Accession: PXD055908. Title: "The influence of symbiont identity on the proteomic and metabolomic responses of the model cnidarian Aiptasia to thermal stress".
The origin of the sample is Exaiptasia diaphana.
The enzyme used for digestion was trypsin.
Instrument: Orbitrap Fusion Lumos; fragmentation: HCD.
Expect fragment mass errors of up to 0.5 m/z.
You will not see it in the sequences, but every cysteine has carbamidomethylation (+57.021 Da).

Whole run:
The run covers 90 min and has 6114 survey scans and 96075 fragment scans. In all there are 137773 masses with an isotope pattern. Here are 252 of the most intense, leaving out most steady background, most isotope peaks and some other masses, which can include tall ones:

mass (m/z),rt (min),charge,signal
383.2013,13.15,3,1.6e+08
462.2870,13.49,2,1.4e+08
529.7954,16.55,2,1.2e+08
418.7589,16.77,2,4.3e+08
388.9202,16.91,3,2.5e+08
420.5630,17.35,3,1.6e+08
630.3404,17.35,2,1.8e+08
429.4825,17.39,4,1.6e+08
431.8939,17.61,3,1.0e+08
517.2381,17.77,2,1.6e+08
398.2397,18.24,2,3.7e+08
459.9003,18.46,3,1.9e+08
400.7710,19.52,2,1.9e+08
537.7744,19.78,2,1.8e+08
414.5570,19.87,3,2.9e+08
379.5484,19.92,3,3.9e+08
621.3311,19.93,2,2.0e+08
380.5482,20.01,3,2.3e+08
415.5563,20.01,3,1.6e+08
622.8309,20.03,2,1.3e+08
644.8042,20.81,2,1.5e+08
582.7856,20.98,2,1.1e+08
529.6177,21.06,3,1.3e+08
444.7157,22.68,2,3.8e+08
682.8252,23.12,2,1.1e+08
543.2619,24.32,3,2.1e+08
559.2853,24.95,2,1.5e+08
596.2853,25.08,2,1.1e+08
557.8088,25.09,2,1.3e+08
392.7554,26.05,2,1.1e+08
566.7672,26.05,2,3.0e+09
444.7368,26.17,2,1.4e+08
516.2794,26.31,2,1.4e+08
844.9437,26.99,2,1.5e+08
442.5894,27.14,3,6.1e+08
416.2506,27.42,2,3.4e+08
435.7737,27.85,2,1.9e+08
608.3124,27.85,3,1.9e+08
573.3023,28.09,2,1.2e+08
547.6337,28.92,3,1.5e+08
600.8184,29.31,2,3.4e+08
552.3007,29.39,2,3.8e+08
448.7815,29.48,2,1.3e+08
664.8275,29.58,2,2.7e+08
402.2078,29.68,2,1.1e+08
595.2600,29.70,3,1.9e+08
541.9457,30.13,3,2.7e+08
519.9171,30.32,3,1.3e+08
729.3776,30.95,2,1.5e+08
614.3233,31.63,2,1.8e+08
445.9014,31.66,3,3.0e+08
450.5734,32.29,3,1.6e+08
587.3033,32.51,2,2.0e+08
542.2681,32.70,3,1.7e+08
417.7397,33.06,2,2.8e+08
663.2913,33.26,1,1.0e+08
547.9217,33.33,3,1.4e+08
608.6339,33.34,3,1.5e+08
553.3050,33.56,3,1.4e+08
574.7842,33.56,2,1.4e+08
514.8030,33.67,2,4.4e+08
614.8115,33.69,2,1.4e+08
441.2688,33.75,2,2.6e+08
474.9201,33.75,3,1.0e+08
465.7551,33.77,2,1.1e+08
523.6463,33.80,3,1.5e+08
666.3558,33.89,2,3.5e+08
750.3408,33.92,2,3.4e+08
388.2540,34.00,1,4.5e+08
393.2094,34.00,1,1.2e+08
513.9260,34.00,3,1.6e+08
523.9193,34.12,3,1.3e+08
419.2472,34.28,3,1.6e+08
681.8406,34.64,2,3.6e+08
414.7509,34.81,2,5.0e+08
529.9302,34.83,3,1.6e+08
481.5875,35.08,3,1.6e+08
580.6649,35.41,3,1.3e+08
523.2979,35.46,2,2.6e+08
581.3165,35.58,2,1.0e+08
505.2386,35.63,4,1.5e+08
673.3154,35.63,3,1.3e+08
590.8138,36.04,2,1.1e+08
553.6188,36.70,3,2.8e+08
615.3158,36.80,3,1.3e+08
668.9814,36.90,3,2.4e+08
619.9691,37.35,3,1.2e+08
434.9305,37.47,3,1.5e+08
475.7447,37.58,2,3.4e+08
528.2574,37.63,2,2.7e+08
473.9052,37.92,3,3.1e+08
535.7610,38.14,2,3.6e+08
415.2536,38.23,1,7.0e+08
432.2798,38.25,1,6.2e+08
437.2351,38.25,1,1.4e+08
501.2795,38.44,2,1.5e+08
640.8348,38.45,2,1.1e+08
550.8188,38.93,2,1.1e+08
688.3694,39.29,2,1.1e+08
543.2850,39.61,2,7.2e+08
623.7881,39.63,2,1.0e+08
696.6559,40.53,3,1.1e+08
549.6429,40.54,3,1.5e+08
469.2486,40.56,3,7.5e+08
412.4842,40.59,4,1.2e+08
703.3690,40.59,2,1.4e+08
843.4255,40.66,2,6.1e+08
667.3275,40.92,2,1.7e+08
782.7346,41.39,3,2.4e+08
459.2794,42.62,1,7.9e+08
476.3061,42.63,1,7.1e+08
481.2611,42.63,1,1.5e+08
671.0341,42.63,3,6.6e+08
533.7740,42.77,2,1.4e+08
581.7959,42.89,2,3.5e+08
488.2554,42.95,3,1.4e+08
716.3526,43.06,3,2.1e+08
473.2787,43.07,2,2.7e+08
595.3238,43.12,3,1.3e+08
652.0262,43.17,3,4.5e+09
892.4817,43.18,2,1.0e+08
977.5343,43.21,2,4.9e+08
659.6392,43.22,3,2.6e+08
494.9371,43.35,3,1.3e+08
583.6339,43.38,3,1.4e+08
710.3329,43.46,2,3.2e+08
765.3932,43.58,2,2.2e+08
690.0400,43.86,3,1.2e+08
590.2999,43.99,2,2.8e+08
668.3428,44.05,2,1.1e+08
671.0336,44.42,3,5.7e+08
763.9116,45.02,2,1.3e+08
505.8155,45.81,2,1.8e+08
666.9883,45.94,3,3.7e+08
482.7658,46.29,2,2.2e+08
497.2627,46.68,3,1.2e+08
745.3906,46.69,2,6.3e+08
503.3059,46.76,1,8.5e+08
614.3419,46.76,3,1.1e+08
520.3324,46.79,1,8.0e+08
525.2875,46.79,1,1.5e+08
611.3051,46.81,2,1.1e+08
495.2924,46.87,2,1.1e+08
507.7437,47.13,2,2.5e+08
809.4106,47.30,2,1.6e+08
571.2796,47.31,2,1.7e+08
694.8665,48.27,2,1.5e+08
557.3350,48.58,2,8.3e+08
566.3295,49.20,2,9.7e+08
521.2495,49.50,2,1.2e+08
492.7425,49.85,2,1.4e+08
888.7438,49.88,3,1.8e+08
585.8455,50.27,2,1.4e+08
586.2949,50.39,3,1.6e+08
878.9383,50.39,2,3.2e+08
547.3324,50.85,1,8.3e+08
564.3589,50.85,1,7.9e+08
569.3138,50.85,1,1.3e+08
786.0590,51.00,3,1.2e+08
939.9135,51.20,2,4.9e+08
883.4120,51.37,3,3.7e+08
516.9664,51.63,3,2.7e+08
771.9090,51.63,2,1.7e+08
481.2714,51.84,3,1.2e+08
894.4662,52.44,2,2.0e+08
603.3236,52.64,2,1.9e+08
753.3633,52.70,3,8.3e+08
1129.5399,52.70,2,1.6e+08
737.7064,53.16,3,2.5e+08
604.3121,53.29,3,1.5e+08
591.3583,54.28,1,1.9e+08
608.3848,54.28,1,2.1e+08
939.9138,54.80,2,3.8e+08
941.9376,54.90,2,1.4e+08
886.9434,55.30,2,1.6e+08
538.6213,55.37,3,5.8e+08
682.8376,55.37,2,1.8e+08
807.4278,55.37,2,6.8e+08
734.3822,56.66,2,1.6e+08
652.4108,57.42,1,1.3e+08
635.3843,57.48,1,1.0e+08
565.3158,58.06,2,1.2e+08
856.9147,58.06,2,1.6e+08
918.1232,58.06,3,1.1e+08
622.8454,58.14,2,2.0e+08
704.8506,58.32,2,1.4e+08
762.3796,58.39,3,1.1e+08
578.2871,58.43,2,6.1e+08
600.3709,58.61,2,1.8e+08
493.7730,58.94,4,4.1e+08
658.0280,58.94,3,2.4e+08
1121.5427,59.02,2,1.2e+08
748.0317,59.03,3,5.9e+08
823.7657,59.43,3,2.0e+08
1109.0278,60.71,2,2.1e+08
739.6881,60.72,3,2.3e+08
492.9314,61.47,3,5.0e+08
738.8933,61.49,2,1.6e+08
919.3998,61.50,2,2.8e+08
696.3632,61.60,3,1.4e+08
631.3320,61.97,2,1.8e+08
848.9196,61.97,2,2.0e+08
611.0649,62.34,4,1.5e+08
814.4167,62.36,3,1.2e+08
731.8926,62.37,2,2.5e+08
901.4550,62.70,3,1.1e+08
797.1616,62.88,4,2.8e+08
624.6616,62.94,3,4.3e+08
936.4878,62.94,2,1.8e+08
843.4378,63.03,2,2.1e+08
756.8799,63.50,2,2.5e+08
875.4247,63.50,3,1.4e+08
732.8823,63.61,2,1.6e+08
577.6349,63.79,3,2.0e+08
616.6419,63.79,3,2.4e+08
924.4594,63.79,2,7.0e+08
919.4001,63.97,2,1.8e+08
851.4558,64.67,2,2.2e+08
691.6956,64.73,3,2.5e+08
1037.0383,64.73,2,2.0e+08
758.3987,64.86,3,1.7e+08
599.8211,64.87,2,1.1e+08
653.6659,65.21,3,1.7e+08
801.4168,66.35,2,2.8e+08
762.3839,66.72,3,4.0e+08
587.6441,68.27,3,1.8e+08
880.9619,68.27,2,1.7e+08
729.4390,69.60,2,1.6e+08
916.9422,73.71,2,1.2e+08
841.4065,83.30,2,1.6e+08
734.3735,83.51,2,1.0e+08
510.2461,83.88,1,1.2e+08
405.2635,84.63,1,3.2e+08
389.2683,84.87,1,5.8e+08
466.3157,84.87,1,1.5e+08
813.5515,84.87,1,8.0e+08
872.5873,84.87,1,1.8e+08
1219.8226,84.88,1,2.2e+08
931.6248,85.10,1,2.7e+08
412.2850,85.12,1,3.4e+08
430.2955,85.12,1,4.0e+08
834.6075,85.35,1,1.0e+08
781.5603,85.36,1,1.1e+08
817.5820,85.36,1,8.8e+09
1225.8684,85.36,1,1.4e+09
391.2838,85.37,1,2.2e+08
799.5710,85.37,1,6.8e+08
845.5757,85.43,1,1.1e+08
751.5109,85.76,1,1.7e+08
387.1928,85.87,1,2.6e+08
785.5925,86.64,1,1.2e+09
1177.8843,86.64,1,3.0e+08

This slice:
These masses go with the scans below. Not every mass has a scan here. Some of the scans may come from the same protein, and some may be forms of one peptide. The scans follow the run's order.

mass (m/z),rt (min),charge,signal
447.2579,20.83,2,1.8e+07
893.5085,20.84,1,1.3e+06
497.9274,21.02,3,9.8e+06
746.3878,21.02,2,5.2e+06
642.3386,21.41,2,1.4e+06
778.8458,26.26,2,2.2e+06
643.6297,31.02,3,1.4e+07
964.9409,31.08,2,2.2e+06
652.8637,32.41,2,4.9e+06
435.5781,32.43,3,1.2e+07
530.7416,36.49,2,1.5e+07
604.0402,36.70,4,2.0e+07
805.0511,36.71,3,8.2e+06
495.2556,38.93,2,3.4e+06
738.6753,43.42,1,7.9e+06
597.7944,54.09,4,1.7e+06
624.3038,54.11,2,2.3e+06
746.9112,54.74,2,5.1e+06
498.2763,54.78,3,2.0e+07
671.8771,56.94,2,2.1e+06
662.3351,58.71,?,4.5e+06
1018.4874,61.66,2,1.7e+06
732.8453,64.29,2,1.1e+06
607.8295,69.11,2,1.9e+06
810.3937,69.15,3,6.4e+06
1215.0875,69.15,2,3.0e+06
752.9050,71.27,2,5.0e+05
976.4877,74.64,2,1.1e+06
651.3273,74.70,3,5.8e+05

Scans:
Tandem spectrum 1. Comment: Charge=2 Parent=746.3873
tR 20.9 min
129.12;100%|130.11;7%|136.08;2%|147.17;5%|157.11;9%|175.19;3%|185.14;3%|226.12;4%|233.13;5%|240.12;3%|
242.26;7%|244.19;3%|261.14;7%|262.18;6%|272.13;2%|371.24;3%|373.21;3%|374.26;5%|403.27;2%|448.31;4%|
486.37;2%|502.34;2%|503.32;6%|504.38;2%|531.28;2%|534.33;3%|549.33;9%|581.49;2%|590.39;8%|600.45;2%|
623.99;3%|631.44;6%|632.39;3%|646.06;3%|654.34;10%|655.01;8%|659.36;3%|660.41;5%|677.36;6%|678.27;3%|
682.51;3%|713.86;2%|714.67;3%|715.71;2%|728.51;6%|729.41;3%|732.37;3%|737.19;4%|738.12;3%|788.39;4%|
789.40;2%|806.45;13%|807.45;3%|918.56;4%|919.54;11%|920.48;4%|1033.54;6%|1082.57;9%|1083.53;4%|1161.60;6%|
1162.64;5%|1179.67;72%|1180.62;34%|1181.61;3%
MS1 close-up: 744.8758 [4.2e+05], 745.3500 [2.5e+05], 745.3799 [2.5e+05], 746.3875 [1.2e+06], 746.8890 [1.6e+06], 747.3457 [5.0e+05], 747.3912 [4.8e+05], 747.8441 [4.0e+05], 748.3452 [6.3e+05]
Best hit: ALKPYIEQTGEDK
Certainty: near certain, 99%
Assignments: y1-H2O at 129.12, imm Y at 136.08, y1 at 147.17, a2 at 157.11, b2 at 185.14, y2-H2O at 244.19, y2 at 262.18, y3-H2O at 373.21, y3-NH3 at 374.26, y4 at 448.31, y5-H2O at 531.28, y5 at 549.33, y10++ at 590.39, y11++ at 654.34, y6-H2O at 659.36, y6-NH3 at 660.41, y6 at 677.36, y6 isotope at 678.27, y7-H2O at 788.39, y7 at 806.45, y7 isotope at 807.45, y8 at 919.54, y8 isotope at 920.48, y9 at 1082.57, y9 isotope at 1083.53, y10-H2O at 1161.60, y10 at 1179.67, y10 isotope at 1180.62

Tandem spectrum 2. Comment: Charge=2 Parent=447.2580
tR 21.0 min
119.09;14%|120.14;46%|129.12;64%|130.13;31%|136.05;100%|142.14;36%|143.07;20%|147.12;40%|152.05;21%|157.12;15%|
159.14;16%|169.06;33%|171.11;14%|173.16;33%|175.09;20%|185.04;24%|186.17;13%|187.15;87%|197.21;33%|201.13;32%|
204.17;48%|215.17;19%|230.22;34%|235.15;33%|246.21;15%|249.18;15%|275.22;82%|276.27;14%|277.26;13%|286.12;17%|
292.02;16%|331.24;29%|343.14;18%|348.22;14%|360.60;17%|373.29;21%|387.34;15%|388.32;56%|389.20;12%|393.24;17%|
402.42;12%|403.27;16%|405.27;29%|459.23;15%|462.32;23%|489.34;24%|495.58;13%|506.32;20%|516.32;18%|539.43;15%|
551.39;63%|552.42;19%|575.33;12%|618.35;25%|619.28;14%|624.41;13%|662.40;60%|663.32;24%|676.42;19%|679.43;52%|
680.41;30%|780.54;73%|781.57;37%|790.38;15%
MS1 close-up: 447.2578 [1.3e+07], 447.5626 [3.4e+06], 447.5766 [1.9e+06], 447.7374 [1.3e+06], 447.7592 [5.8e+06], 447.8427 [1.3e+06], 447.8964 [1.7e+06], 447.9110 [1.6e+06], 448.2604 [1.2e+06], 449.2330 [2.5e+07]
Best hit: LTQYLAGK
Certainty: near certain, 99%
Assignments: y1-H2O at 129.12, imm Y at 136.05, y1 at 147.12, a2 at 187.15, b2-H2O at 197.21, y2 at 204.17, b2 at 215.17, y3 at 275.22, b3 at 343.14, y4 at 388.32, y4 isotope at 389.20, b4 at 506.32, y5 at 551.39, y5 isotope at 552.42, y6 at 679.43, y6 isotope at 680.41, y7 at 780.54, y7 isotope at 781.57

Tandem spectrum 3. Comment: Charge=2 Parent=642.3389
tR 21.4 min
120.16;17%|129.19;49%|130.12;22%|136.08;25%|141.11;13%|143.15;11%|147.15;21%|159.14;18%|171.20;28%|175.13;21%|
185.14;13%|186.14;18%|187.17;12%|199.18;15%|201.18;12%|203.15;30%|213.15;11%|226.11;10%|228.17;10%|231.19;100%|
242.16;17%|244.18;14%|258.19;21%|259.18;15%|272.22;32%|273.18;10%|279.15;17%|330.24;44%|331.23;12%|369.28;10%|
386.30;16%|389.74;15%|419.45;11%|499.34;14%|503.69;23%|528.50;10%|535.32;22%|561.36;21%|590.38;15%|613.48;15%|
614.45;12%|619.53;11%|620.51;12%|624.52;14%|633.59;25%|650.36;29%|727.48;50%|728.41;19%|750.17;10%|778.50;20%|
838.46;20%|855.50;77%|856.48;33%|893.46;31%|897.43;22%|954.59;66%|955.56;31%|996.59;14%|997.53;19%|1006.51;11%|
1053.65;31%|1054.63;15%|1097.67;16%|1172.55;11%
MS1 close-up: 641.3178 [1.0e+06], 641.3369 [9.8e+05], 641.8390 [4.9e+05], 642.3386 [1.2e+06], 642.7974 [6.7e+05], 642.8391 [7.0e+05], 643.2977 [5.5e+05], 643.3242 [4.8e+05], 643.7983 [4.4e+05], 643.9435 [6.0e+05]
Best hit: TEVVQNNLNPR
Certainty: near certain, 99%
Assignments: y1 at 175.13, a2 at 203.15, b2-H2O at 213.15, b2 at 231.19, y2 at 272.22, b3 at 330.24, y3-NH3 at 369.28, y3 at 386.30, y4 at 499.34, y5 at 613.48, precursor-H2O++ at 633.59, y6 at 727.48, y6 isotope at 728.41, y7-NH3 at 838.46, y7 at 855.50, y7 isotope at 856.48, y8 at 954.59, y8 isotope at 955.56, y9 at 1053.65, y9 isotope at 1054.63

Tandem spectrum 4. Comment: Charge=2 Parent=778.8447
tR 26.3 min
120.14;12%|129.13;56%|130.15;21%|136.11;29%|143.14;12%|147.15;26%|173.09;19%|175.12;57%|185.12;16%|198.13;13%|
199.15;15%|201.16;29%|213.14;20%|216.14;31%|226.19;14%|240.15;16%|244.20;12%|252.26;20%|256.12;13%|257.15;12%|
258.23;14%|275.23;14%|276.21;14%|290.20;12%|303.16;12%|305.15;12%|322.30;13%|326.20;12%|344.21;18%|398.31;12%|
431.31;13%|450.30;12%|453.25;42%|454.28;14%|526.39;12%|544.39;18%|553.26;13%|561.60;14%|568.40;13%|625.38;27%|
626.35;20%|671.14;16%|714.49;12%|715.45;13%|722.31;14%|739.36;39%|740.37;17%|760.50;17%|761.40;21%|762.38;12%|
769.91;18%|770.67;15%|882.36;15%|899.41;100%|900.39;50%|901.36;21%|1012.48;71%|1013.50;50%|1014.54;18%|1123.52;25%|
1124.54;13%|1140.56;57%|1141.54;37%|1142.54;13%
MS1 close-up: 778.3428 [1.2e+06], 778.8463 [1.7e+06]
Best hit: ISSQQLCNGDYDR with an M+1 precursor
Certainty: near certain, 99%
Assignments: imm Y at 136.11, y1 at 175.12, b2 at 201.16, y2 at 290.20, b4-H2O at 398.31, y7++ at 450.30, y3 at 453.25, y3 isotope at 454.28, b5-H2O at 526.39, b5 at 544.39, y4 at 568.40, y5 at 625.38, y6 at 739.36, y6 isotope at 740.37, y7-NH3 at 882.36, y7 at 899.41, y7 isotope at 900.39, y8 at 1012.48, y8 isotope at 1013.50, y9-NH3 at 1123.52, y9-NH3 isotope at 1124.54, y9 at 1140.56, y9 isotope at 1141.54

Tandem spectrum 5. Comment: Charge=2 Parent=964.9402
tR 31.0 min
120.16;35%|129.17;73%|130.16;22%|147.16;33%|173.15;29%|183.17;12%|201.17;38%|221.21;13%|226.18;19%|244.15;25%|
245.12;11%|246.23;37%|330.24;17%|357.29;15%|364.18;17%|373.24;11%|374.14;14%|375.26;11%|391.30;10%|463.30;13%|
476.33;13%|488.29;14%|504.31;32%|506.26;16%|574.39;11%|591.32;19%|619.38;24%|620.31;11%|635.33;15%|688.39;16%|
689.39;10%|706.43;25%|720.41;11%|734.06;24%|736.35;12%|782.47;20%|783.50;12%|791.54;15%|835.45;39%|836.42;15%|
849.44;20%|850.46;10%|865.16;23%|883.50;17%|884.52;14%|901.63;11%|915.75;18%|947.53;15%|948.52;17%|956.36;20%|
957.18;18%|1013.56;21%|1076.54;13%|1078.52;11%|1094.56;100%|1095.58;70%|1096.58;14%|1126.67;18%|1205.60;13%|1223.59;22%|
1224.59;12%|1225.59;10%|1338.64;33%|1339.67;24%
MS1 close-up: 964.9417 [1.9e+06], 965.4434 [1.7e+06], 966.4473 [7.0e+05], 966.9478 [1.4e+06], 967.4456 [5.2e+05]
Best hit: VTFDKDEPNTYDEEVK
Certainty: near certain, 99%
Assignments: imm F at 120.16, y1-H2O at 129.17, y1 at 147.16, a2 at 173.15, b2-H2O at 183.17, b2 at 201.17, y2 at 246.23, b3-H2O at 330.24, y3-H2O at 357.29, y3 at 375.26, b4 at 463.30, y4 at 504.31, b5-NH3 or b10++ at 574.39, b5 at 591.32, y5 at 619.38, y5 isotope at 620.31, b6-H2O at 688.39, b6 at 706.43, y12++ at 734.06, y6 at 782.47, y6 isotope at 783.50, y13++ at 791.54, b7 at 835.45, b7 isotope at 836.42, y14++ at 865.16, y7 at 883.50, y15++ at 915.75, y9-H2O at 1076.54, y9 at 1094.56, y9 isotope at 1095.58, y10-H2O at 1205.60, y10 at 1223.59, y10 isotope at 1224.59, y11 at 1338.64, y11 isotope at 1339.67

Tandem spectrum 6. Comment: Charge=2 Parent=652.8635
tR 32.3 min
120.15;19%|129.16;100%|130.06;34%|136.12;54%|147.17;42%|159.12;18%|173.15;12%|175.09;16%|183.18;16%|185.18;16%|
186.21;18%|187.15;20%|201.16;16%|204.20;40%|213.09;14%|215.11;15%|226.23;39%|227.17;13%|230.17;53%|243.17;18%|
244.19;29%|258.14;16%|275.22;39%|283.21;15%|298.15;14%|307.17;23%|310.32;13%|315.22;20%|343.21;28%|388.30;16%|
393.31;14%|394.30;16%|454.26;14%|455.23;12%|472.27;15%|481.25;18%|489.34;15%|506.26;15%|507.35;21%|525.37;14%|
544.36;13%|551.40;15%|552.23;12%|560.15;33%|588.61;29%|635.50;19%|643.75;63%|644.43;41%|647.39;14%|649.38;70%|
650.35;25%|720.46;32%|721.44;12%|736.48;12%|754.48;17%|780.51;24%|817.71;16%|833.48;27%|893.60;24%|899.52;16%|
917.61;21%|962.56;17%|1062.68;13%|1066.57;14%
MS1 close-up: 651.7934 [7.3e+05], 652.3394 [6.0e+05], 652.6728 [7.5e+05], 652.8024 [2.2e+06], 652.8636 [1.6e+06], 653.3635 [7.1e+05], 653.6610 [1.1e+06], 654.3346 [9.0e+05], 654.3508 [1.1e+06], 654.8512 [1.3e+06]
Against scan 2, the neutral mass is about 411.21 Da heavier. Recurring here: scan 2's y1, y2, y3, y4, y5 and y7. Moved by the same mass: scan 2's b3 to 754.48 (b7 here), b4 to 917.61 (b8 here).
Best hit: EGPKLTQYLAGK
Certainty: near certain, 99%
Assignments: y1-H2O at 129.16, imm Y at 136.12, y1 at 147.17, a2 at 159.12, y2-H2O at 186.21, b2 at 187.15, y2 at 204.20, y3 at 275.22, y4 at 388.30, b4-H2O at 394.30, b5-H2O at 507.35, b5 at 525.37, y5 at 551.40, y10++ at 560.15, y11++ at 588.61, precursor-H2O++ at 643.75, b7-H2O at 736.48, b7 at 754.48, y7 at 780.51, y8 at 893.60, b8-H2O at 899.52, b8 at 917.61

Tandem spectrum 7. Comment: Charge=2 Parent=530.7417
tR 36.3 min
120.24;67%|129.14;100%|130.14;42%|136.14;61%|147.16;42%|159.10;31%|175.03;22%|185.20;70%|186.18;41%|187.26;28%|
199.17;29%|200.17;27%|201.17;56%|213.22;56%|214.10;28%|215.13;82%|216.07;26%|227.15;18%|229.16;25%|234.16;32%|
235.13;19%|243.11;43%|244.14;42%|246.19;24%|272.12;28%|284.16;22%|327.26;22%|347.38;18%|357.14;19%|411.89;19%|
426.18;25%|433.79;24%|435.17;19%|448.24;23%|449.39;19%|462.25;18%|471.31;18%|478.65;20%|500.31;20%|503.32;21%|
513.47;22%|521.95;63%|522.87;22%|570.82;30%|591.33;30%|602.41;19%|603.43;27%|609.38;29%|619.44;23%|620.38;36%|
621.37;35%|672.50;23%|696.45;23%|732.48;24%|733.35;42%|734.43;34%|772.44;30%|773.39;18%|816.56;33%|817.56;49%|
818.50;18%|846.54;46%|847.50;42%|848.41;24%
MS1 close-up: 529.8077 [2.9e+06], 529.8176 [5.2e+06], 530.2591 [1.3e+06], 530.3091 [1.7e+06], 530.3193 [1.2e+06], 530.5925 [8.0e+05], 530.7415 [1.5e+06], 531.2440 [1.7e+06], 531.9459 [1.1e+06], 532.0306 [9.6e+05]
Best hit: QCYFDLSK
Certainty: near certain, 98%
Assignments: imm F at 120.24, y1-H2O at 129.14, imm Y at 136.14, y1 at 147.16, y2 at 234.16, b2-NH3 at 272.12, y3 at 347.38, b3-NH3 at 435.17, y4 at 462.25, precursor-H2O++ at 521.95, y5 at 609.38, y6 at 772.44, y6 isotope at 773.39

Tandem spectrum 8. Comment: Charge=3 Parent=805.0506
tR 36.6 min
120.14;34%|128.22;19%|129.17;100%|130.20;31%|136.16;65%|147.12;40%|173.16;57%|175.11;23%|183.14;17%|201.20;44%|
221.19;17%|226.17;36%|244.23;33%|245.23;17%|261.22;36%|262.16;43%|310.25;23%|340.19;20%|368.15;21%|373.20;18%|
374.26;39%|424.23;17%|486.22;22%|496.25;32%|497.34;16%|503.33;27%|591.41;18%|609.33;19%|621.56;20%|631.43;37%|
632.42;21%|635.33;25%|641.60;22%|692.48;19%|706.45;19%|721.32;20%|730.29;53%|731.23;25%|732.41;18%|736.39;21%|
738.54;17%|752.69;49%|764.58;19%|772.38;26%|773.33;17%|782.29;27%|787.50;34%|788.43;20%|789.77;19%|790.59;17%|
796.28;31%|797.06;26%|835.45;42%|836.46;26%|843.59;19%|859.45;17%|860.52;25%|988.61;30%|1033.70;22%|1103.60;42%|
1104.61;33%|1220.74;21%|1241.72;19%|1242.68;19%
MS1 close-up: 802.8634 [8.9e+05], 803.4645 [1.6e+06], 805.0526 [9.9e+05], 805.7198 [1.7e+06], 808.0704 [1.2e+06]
Relative to scan 5, the neutral mass is about 484.26 Da heavier. Shared peaks include that scan's b2, b5, b6, b7 and y1. Shifted by that mass, divided by the ion's charge: scan 5's y2 to 730.29 (y6 here), y3 to 859.45 (y7 here), y4 to 988.61 (y8 here), y5 to 1103.60 (y9 here), y13++ to 1033.70 (y17++ here).
Best hit: VTFDKDEPNTYDEEVKEINK
Certainty: near certain, 99%
Assignments: imm F at 120.14, y1-H2O at 129.17, imm Y at 136.16, y1 at 147.12, a2 at 173.16, b2-H2O at 183.14, b2 at 201.20, y2 at 261.22, y3 at 374.26, y4 at 503.33, b5 at 591.41, y5 at 631.43, b6 at 706.45, y6 at 730.29, y6 isotope at 731.23, y18+++ at 738.54, y19+++ at 772.38, b7 at 835.45, b7 isotope at 836.46, y7 at 859.45, y8 at 988.61, y17++ at 1033.70, y9 at 1103.60, y9 isotope at 1104.61

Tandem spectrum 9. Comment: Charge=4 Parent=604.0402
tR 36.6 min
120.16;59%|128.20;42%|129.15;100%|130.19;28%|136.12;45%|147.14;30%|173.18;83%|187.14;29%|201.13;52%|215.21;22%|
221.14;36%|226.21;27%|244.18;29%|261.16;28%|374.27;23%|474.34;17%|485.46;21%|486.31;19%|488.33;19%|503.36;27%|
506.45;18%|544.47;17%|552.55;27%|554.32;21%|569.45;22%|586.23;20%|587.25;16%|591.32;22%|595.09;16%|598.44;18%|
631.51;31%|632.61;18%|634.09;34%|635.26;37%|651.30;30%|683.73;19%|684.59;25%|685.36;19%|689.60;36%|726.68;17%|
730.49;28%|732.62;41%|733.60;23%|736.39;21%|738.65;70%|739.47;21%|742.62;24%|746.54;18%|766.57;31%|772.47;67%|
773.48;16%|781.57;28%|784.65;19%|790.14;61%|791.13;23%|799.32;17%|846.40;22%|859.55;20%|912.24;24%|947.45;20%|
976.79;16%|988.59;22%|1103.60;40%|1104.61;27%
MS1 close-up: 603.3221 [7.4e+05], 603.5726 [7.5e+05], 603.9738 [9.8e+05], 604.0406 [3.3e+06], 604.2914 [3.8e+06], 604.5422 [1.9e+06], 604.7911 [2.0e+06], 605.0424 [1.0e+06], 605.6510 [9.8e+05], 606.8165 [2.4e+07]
Same neutral mass as scan 8, at another charge and at about the same time. Recurring here: that scan's y4, y5, y6, y7, y8, y9, y18+++ and y19+++.
Best hit: VTFDKDEPNTYDEEVKEINK
Certainty: near certain, 99%
Assignments: imm F at 120.16, y1-H2O at 129.15, imm Y at 136.12, y1 at 147.14, a2 at 173.18, b2 at 201.13, y2-NH3 at 244.18, y2 at 261.16, y3 at 374.27, y4 at 503.36, y9++ at 552.55, b5 at 591.32, y5 at 631.51, y10++ at 634.09, y16+++ at 651.30, y11++ at 684.59, y17+++ at 689.60, y6 at 730.49, y18+++ at 738.65, y19+++ at 772.47, y13++ at 790.14, y7 at 859.55, y15++ at 912.24, y8 at 988.59, y9 at 1103.60, y9 isotope at 1104.61

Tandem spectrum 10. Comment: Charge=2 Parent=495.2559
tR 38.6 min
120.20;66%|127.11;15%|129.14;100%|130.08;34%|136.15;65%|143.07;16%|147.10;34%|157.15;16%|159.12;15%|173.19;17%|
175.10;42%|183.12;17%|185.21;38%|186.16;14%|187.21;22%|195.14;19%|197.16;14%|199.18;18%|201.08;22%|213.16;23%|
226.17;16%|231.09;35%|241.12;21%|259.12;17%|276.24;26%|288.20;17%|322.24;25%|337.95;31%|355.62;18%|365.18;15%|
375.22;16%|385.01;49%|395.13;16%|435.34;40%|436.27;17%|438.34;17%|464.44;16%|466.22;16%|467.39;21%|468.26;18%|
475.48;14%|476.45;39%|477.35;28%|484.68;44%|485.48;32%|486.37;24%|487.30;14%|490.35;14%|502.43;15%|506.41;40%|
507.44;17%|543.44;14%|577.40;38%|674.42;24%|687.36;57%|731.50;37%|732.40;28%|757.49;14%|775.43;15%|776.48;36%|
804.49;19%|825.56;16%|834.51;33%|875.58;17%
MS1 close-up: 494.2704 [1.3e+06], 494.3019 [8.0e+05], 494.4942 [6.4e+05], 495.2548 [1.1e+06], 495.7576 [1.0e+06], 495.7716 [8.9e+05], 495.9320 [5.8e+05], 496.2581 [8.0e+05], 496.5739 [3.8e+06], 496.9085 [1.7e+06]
Best hit: EEGPAALFR
Certainty: near certain, 99%
Assignments: imm F at 120.20, y1-H2O at 157.15, y1 at 175.10, a2 at 231.09, b2-H2O at 241.12, b2 at 259.12, a3 at 288.20, y2 at 322.24, y6++ at 337.95, b4-H2O at 395.13, y3 at 435.34, b5-H2O at 466.22, y4 at 506.41, y4 isotope at 507.44, y5 at 577.40, y6 at 674.42, y7 at 731.50

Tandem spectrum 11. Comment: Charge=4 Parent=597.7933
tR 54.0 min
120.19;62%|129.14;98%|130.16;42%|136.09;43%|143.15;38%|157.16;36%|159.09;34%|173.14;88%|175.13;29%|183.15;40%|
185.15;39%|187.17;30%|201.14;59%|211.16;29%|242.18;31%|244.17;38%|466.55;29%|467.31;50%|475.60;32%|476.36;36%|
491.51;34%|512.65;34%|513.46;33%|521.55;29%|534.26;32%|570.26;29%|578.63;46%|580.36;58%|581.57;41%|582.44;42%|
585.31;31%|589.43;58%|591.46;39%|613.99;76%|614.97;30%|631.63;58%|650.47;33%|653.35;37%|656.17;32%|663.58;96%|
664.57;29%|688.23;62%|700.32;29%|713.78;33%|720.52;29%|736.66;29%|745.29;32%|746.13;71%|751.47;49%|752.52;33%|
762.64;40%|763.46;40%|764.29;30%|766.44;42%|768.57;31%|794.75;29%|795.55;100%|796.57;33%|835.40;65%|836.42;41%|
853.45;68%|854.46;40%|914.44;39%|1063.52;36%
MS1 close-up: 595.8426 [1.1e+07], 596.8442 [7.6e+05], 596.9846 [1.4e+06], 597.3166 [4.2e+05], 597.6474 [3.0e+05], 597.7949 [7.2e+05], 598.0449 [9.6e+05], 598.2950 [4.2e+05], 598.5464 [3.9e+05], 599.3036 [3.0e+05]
Best hit: AEEHWLSPLVALKVDDM(ox)GSM(ox)K
Certainty: near certain, 99%
Assignments: y1-H2O at 129.14, imm W at 159.09, a2 at 173.14, b2 at 201.14, b4 at 467.31, y10++ at 578.63, y5 at 585.31, y11++ at 613.99, b5 at 653.35, y12++ at 663.58, y6 at 700.32, b6 at 766.44, y14++ at 768.57, b7 at 853.45, b7 isotope at 854.46, y8 at 914.44, b9 at 1063.52

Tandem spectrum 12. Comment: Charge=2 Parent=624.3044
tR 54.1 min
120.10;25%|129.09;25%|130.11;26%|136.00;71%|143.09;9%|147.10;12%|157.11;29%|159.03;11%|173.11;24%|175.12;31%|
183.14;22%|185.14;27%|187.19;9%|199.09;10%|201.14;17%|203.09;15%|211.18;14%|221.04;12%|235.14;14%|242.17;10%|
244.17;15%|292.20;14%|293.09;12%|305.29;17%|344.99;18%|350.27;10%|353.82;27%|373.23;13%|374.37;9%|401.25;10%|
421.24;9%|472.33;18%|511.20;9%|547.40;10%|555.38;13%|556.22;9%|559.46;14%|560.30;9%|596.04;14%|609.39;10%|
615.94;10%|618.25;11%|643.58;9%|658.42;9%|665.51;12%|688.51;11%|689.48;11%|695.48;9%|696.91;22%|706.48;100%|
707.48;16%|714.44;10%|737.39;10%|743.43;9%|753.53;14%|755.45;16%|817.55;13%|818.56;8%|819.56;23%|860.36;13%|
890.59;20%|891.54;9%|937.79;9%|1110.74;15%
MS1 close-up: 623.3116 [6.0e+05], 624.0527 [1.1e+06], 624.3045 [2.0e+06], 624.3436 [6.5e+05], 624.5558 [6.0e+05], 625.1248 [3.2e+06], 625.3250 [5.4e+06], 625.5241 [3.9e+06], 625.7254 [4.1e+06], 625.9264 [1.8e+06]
Best hit: no reliable match

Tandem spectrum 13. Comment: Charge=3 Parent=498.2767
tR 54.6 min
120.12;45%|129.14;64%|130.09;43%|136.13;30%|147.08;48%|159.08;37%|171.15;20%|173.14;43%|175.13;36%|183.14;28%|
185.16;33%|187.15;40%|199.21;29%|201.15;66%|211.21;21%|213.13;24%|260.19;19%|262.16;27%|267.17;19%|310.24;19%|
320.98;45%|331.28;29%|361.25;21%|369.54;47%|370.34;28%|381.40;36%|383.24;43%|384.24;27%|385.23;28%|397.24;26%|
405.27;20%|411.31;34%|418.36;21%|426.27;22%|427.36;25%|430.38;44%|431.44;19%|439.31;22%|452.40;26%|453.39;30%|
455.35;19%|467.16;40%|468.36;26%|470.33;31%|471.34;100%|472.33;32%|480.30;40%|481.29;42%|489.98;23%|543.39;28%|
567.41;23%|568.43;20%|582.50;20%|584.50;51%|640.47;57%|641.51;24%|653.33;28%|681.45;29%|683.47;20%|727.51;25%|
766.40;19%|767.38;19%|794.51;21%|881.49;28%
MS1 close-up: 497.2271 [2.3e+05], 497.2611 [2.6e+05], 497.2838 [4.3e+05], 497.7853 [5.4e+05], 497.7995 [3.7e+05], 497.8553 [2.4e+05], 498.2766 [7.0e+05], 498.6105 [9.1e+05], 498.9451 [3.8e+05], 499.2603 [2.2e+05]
Relative to scan 11, this peptide measures about 895.34 Da lighter. Shared peaks include that scan's b2, b4, b5 and b6. Moved by the same mass, divided by the ion's charge: scan 11's y14++ to 320.98 (y6++ here).
Best hit: AEEHWLSPLVALK
Certainty: near certain, 99%
Assignments: y1-H2O at 129.14, y1 at 147.08, imm W at 159.08, a2 at 173.14, b2-H2O at 183.14, b2 at 201.15, y2 at 260.19, y6++ at 320.98, y3 at 331.28, b7-H2O++ at 418.36, b7++ at 427.36, y4 at 430.38, b4 at 467.16, y5 at 543.39, y10++ at 582.50, y6 at 640.47, y6 isotope at 641.51, b5 at 653.33, y7 at 727.51, b6 at 766.40

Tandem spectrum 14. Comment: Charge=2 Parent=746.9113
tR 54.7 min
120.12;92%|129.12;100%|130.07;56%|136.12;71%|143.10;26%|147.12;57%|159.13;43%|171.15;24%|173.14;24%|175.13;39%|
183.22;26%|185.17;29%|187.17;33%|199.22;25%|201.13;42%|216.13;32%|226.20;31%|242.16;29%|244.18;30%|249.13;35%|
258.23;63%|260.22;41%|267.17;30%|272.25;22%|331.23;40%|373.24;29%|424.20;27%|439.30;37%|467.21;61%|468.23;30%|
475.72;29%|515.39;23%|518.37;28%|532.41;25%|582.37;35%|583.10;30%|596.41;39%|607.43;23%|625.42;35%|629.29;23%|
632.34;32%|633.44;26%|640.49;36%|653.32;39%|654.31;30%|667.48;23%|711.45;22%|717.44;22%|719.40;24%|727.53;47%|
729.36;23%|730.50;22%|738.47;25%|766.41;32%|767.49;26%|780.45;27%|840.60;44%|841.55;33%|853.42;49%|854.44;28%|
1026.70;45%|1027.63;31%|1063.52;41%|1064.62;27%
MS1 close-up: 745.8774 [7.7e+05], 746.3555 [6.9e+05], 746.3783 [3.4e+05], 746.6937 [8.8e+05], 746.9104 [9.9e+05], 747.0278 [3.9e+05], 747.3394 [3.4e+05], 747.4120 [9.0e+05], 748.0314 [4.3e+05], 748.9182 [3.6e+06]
The same neutral mass as scan 13, at another charge and at about the same time. Shared peaks include that scan's b4, b5, b6, y1, y2, y3, y6 and y7.
Best hit: AEEHWLSPLVALK
Certainty: near certain, 99%
Assignments: y1-H2O at 129.12, y1 at 147.12, imm W at 159.13, a2 at 173.14, b2-H2O at 183.22, b2 at 201.13, y2-H2O at 242.16, y2 at 260.22, y3 at 331.23, b4 at 467.21, b8++ at 475.72, b9++ at 532.41, y6 at 640.49, b5 at 653.32, y12++ at 711.45, y7 at 727.53, b6 at 766.41, y8 at 840.60, b7 at 853.42, b7 isotope at 854.44, y9 at 1026.70, y9 isotope at 1027.63, b9 at 1063.52, b9 isotope at 1064.62

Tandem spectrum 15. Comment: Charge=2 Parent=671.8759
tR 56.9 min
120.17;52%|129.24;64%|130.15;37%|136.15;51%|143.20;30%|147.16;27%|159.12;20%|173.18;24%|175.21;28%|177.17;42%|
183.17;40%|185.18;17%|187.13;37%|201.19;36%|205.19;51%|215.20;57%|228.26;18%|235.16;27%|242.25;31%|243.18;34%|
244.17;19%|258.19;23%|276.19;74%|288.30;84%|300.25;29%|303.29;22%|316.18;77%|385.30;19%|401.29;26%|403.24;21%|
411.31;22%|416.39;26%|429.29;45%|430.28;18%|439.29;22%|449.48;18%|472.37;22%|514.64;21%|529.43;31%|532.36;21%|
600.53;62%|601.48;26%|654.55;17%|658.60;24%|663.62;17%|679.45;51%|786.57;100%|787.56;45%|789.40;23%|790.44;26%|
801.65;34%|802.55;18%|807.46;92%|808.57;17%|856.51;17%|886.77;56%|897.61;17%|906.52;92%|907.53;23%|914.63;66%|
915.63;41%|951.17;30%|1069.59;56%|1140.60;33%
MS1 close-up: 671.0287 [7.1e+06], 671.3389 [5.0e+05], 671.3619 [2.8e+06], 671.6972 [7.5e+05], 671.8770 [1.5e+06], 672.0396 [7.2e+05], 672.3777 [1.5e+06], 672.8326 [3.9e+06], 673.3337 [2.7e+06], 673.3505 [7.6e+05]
Best hit: (ac)-SADLQWAIIRK
Certainty: near certain, 99%
Assignments: y1-H2O at 129.24, y1 at 147.16, imm W at 159.12, a2 at 173.18, b2-H2O at 183.17, b2 at 201.19, a3 at 288.30, y2 at 303.29, b3 at 316.18, a4 at 401.29, b4-H2O at 411.31, y3 at 416.39, b4 at 429.29, y8++ at 514.64, y4 at 529.43, y5 at 600.53, y5 isotope at 601.48, y6 at 786.57, y6 isotope at 787.56, y7-NH3 at 897.61, y7 at 914.63, y7 isotope at 915.63

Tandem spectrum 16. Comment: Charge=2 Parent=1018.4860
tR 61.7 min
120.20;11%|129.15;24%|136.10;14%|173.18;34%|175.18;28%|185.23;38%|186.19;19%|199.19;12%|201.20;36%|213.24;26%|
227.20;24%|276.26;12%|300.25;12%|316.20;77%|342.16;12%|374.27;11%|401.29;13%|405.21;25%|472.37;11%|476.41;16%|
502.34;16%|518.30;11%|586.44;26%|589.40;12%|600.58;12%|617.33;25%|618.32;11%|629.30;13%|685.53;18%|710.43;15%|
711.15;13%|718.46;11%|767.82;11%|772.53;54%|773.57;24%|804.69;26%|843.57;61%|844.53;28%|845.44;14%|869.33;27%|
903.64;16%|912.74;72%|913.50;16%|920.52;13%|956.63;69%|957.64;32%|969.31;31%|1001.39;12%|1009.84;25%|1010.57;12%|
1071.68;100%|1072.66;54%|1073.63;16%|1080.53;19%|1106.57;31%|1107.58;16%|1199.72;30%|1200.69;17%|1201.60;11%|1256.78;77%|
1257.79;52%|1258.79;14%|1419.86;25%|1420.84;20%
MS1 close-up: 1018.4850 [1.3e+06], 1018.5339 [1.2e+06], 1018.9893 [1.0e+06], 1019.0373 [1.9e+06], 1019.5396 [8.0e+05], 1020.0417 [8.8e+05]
Best hit: SIDLPEFQGESDEISIEK
Certainty: near certain, 99%
Assignments: imm F at 120.20, y1-H2O at 129.15, a2 at 173.18, b2 at 201.20, y2 at 276.26, b3 at 316.20, a4 at 401.29, y4 at 476.41, y5 at 589.40, y6 at 718.46, y14++ at 804.69, y8 at 920.52, precursor-H2O++ at 1009.84, y10 at 1106.57, y10 isotope at 1107.58

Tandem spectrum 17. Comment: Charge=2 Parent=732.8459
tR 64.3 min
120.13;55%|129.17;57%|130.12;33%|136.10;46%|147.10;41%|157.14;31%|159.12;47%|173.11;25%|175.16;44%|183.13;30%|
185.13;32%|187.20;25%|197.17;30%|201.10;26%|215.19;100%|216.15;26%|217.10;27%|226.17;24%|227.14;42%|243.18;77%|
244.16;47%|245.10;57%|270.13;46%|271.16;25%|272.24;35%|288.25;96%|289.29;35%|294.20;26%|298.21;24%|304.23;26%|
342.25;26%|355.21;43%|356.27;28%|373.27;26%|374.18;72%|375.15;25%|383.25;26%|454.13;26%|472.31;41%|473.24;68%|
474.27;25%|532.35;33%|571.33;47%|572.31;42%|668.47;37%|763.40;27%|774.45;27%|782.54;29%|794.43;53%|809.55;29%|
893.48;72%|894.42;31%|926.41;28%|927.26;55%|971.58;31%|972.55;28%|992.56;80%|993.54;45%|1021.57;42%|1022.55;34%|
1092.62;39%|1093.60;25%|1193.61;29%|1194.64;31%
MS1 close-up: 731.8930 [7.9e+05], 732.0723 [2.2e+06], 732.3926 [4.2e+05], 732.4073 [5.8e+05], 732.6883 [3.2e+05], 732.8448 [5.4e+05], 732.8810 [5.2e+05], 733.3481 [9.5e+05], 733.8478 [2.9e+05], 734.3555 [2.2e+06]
Best hit: (ac)-SDEVVVFDVEER
Certainty: near certain, 99%
Assignments: imm F at 120.13, y1-H2O at 157.14, y1 at 175.16, a2 at 217.10, b2-H2O at 227.14, b2 at 245.10, y2 at 304.23, b3 at 374.18, b3 isotope at 375.15, b4 at 473.24, b4 isotope at 474.27, y4 at 532.35, y11++ at 668.47, y6 at 794.43, y7 at 893.48, y7 isotope at 894.42, y8 at 992.56, y8 isotope at 993.54

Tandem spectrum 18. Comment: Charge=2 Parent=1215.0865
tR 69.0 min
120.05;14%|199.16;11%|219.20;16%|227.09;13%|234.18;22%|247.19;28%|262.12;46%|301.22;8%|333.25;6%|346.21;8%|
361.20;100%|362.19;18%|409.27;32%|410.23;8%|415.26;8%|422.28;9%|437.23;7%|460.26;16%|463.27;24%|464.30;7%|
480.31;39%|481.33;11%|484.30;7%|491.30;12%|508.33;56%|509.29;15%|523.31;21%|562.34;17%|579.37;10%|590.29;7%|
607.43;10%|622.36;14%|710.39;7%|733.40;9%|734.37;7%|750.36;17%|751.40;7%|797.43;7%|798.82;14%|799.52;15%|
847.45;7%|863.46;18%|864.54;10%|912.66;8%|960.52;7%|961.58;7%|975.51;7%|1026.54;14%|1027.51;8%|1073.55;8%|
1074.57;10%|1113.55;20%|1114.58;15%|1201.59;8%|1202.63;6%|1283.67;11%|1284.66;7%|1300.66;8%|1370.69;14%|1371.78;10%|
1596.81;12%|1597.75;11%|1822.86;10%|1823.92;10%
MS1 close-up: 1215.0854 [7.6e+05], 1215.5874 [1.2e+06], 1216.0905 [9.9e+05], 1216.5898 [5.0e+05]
Best hit: VFNFVPEPESGLSYLQVTCDK
Certainty: near certain, 99%
Assignments: imm F at 120.05, a2 at 219.20, b2 at 247.19, y2 at 262.12, a3 at 333.25, b3 at 361.20, b3 isotope at 362.19, y3 at 422.28, a4 at 480.31, b4-NH3 at 491.30, b4 at 508.33, b4 isotope at 509.29, y4 at 523.31, a5 at 579.37, b5-NH3 at 590.29, b5 at 607.43, y5 at 622.36, y6-NH3 at 733.40, y6 at 750.36, y6 isotope at 751.40, y14++ at 798.82, y7 at 863.46, y7 isotope at 864.54, y17++ at 961.58, y8 at 1026.54, y8 isotope at 1027.51, y9 at 1113.55, y9 isotope at 1114.58, y11 at 1283.67, y11 isotope at 1284.66, y12 at 1370.69, y12 isotope at 1371.78, y14 at 1596.81, y14 isotope at 1597.75, y16 at 1822.86, y16 isotope at 1823.92

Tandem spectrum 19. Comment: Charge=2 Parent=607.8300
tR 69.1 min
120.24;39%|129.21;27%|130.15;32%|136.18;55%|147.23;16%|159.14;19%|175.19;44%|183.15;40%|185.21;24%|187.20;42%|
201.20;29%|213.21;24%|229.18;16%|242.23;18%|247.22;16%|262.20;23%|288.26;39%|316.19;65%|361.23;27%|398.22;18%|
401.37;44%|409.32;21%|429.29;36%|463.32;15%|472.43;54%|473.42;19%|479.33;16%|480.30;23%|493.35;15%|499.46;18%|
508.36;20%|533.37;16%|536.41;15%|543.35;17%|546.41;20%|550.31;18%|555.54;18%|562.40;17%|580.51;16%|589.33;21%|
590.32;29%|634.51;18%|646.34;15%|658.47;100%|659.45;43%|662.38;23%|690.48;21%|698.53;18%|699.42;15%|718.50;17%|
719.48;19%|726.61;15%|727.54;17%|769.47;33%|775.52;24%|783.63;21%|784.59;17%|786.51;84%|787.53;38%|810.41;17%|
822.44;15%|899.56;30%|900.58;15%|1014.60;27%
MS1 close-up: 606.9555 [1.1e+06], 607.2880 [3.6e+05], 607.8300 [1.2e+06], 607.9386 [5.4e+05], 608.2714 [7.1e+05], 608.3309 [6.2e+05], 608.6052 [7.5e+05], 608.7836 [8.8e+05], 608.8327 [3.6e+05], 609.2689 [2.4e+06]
Relative to scan 15, the neutral mass is about 128.09 Da lighter. Recurring here: scan 15's b2, b3 and b4. Moved by the same mass: scan 15's y2 to 175.19 (y1 here), y3 to 288.26 (y2 here), y4 to 401.37 (y3 here), y5 to 472.43 (y4 here), y6 to 658.47 (y5 here).
Best hit: (ac)-SADLQWAIIR
Certainty: near certain, 99%
Assignments: b1 at 130.15, imm W at 159.14, y1 at 175.19, b2-H2O at 183.15, b2 at 201.20, y2 at 288.26, b3 at 316.19, y3 at 401.37, b4 at 429.29, y4 at 472.43, y4 isotope at 473.42, y9++ at 543.35, y5 at 658.47, y5 isotope at 659.45, y6 at 786.51, y6 isotope at 787.53, y7 at 899.56, y7 isotope at 900.58, y8 at 1014.60

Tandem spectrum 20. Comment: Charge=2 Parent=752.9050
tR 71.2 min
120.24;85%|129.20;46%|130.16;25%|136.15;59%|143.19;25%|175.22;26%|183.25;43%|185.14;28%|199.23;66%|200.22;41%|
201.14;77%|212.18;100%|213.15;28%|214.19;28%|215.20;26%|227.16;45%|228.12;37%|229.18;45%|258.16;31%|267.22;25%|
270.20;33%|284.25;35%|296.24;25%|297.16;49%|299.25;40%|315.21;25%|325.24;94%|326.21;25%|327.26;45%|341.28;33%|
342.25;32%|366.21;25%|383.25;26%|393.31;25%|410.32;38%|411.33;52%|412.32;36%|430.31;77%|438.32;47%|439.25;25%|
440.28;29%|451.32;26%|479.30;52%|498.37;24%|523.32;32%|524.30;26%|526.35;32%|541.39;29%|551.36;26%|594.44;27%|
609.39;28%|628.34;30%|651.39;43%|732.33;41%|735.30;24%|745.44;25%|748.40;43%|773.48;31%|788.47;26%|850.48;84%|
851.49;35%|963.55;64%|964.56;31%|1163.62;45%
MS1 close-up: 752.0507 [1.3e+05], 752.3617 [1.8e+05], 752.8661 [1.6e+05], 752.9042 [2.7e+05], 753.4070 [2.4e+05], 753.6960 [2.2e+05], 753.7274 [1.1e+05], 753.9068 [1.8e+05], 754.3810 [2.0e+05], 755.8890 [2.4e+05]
Best hit: EVISILGESFPWK
Certainty: very likely, 90%
Assignments: imm F at 120.24, y1-H2O at 129.20, a2 at 201.14, b2 at 229.18, y2-H2O at 315.21, b4-H2O at 411.33, y3 at 430.31, y7 at 850.48, y7 isotope at 851.49, y8 at 963.55, y8 isotope at 964.56, y10 at 1163.62

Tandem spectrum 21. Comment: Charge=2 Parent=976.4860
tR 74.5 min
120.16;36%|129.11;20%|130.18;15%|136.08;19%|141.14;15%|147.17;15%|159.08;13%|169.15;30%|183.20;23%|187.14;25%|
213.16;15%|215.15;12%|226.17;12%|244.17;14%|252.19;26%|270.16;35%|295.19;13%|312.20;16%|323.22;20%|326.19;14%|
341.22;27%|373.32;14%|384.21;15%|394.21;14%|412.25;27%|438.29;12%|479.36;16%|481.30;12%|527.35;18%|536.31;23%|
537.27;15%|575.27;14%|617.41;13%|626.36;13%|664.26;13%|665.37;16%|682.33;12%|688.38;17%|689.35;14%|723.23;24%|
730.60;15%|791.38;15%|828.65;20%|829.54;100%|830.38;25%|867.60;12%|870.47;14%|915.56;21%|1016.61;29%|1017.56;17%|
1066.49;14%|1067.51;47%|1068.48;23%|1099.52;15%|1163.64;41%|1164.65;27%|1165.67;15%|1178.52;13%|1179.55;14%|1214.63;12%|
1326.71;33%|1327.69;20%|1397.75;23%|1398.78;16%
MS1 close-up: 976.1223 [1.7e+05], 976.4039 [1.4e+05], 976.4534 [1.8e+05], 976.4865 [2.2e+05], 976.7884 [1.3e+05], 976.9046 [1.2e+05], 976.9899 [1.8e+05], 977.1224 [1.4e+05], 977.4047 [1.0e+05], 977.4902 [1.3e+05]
Best hit: DVPATAAYFTSYEYLLK
Certainty: near certain, 99%
Assignments: imm F at 120.16, y1-H2O at 129.11, imm Y at 136.08, y1 at 147.17, a2 at 187.14, b2 at 215.15, b3 at 312.20, y3 at 373.32, a6 at 527.35, y4 at 536.31, b7 at 626.36, y5 at 665.37, y7 at 915.56, y8 at 1016.61, y8 isotope at 1017.56, y9 at 1163.64, y9 isotope at 1164.65, y10 at 1326.71, y10 isotope at 1327.69, y11 at 1397.75, y11 isotope at 1398.78

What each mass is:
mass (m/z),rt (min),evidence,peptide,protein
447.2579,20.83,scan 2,LTQYLAGK,Sodium/potassium-transporting ATPase subunit beta (A0A913XFG6)
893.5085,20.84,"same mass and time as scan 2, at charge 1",LTQYLAGK,Sodium/potassium-transporting ATPase subunit beta (A0A913XFG6)
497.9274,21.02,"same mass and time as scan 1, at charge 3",ALKPYIEQTGEDK,Sodium/potassium-transporting ATPase subunit beta (A0A913XFG6)
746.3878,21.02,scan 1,ALKPYIEQTGEDK,Sodium/potassium-transporting ATPase subunit beta (A0A913XFG6)
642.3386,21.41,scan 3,TEVVQNNLNPR,C2 domain-containing protein (A0A913WS35)
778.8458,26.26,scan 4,ISSQQLCNGDYDR with an M+1 precursor,C2 domain-containing protein (A0A913WS35)
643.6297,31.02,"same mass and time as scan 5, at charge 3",VTFDKDEPNTYDEEVK,Sodium/potassium-transporting ATPase subunit beta (A0A913XFG6)
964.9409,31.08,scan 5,VTFDKDEPNTYDEEVK,Sodium/potassium-transporting ATPase subunit beta (A0A913XFG6)
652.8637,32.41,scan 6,EGPKLTQYLAGK,Sodium/potassium-transporting ATPase subunit beta (A0A913XFG6)
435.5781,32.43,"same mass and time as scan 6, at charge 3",EGPKLTQYLAGK,Sodium/potassium-transporting ATPase subunit beta (A0A913XFG6)
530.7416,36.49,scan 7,QCYFDLSK,Sodium/potassium-transporting ATPase subunit beta (A0A913XFG6)
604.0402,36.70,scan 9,VTFDKDEPNTYDEEVKEINK,Sodium/potassium-transporting ATPase subunit beta (A0A913XFG6)
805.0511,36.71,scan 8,VTFDKDEPNTYDEEVKEINK,Sodium/potassium-transporting ATPase subunit beta (A0A913XFG6)
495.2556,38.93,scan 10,EEGPAALFR,Mitochondrial carnitine/acylcarnitine carrier protein (A0A913X2X5)
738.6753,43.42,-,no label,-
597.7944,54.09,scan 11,AEEHWLSPLVALKVDDM(ox)GSM(ox)K,Sodium/potassium-transporting ATPase subunit beta (A0A913XFG6)
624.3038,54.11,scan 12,no label,-
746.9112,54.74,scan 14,AEEHWLSPLVALK,Sodium/potassium-transporting ATPase subunit beta (A0A913XFG6)
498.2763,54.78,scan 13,AEEHWLSPLVALK,Sodium/potassium-transporting ATPase subunit beta (A0A913XFG6)
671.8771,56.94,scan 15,(ac)-SADLQWAIIRK,Large ribosomal subunit protein eL28 (A0A913Y6Q7)
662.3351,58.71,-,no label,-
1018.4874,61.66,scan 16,SIDLPEFQGESDEISIEK,Inosine triphosphate pyrophosphatase (A0A913Y2G3)
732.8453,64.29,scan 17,(ac)-SDEVVVFDVEER,Mitochondrial carnitine/acylcarnitine carrier protein (A0A913X2X5)
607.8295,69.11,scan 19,(ac)-SADLQWAIIR,Large ribosomal subunit protein eL28 (A0A913Y6Q7)
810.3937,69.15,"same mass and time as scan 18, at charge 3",VFNFVPEPESGLSYLQVTCDK,Sodium/potassium-transporting ATPase subunit beta (A0A913XFG6)
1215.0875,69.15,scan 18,VFNFVPEPESGLSYLQVTCDK,Sodium/potassium-transporting ATPase subunit beta (A0A913XFG6)
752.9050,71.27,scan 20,EVISILGESFPWK,Inosine triphosphate pyrophosphatase (A0A913Y2G3)
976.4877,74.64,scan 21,DVPATAAYFTSYEYLLK,Mitochondrial carnitine/acylcarnitine carrier protein (A0A913X2X5)
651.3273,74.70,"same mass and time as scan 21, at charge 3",DVPATAAYFTSYEYLLK,Mitochondrial carnitine/acylcarnitine carrier protein (A0A913X2X5)

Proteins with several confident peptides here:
- Scans 1, 2, 5, 6, 7, 8, 9, 11, 13, 14 and 18: 9 peptides of Sodium/potassium-transporting ATPase subunit beta (A0A913XFG6). These scans cover residues 77-88, 99-131, 153-160, 189-209 and 229-249 of its 280 residues.
- Scans 3 and 4: 2 peptides of C2 domain-containing protein (A0A913WS35). These scans cover residues 195-205 and 211-223 of its 555 residues.
- Scans 10, 17 and 21: 3 peptides of Mitochondrial carnitine/acylcarnitine carrier protein (A0A913X2X5). These scans cover residues 2-13, 191-207 and 271-279 of its 313 residues.
- Scans 15 and 19: 2 peptides of Large ribosomal subunit protein eL28 (A0A913Y6Q7). These scans cover residues 2-12 of its 138 residues.
- Scans 16 and 20: 2 peptides of Inosine triphosphate pyrophosphatase (A0A913Y2G3). These scans cover residues 18-30 and 35-52 of its 203 residues.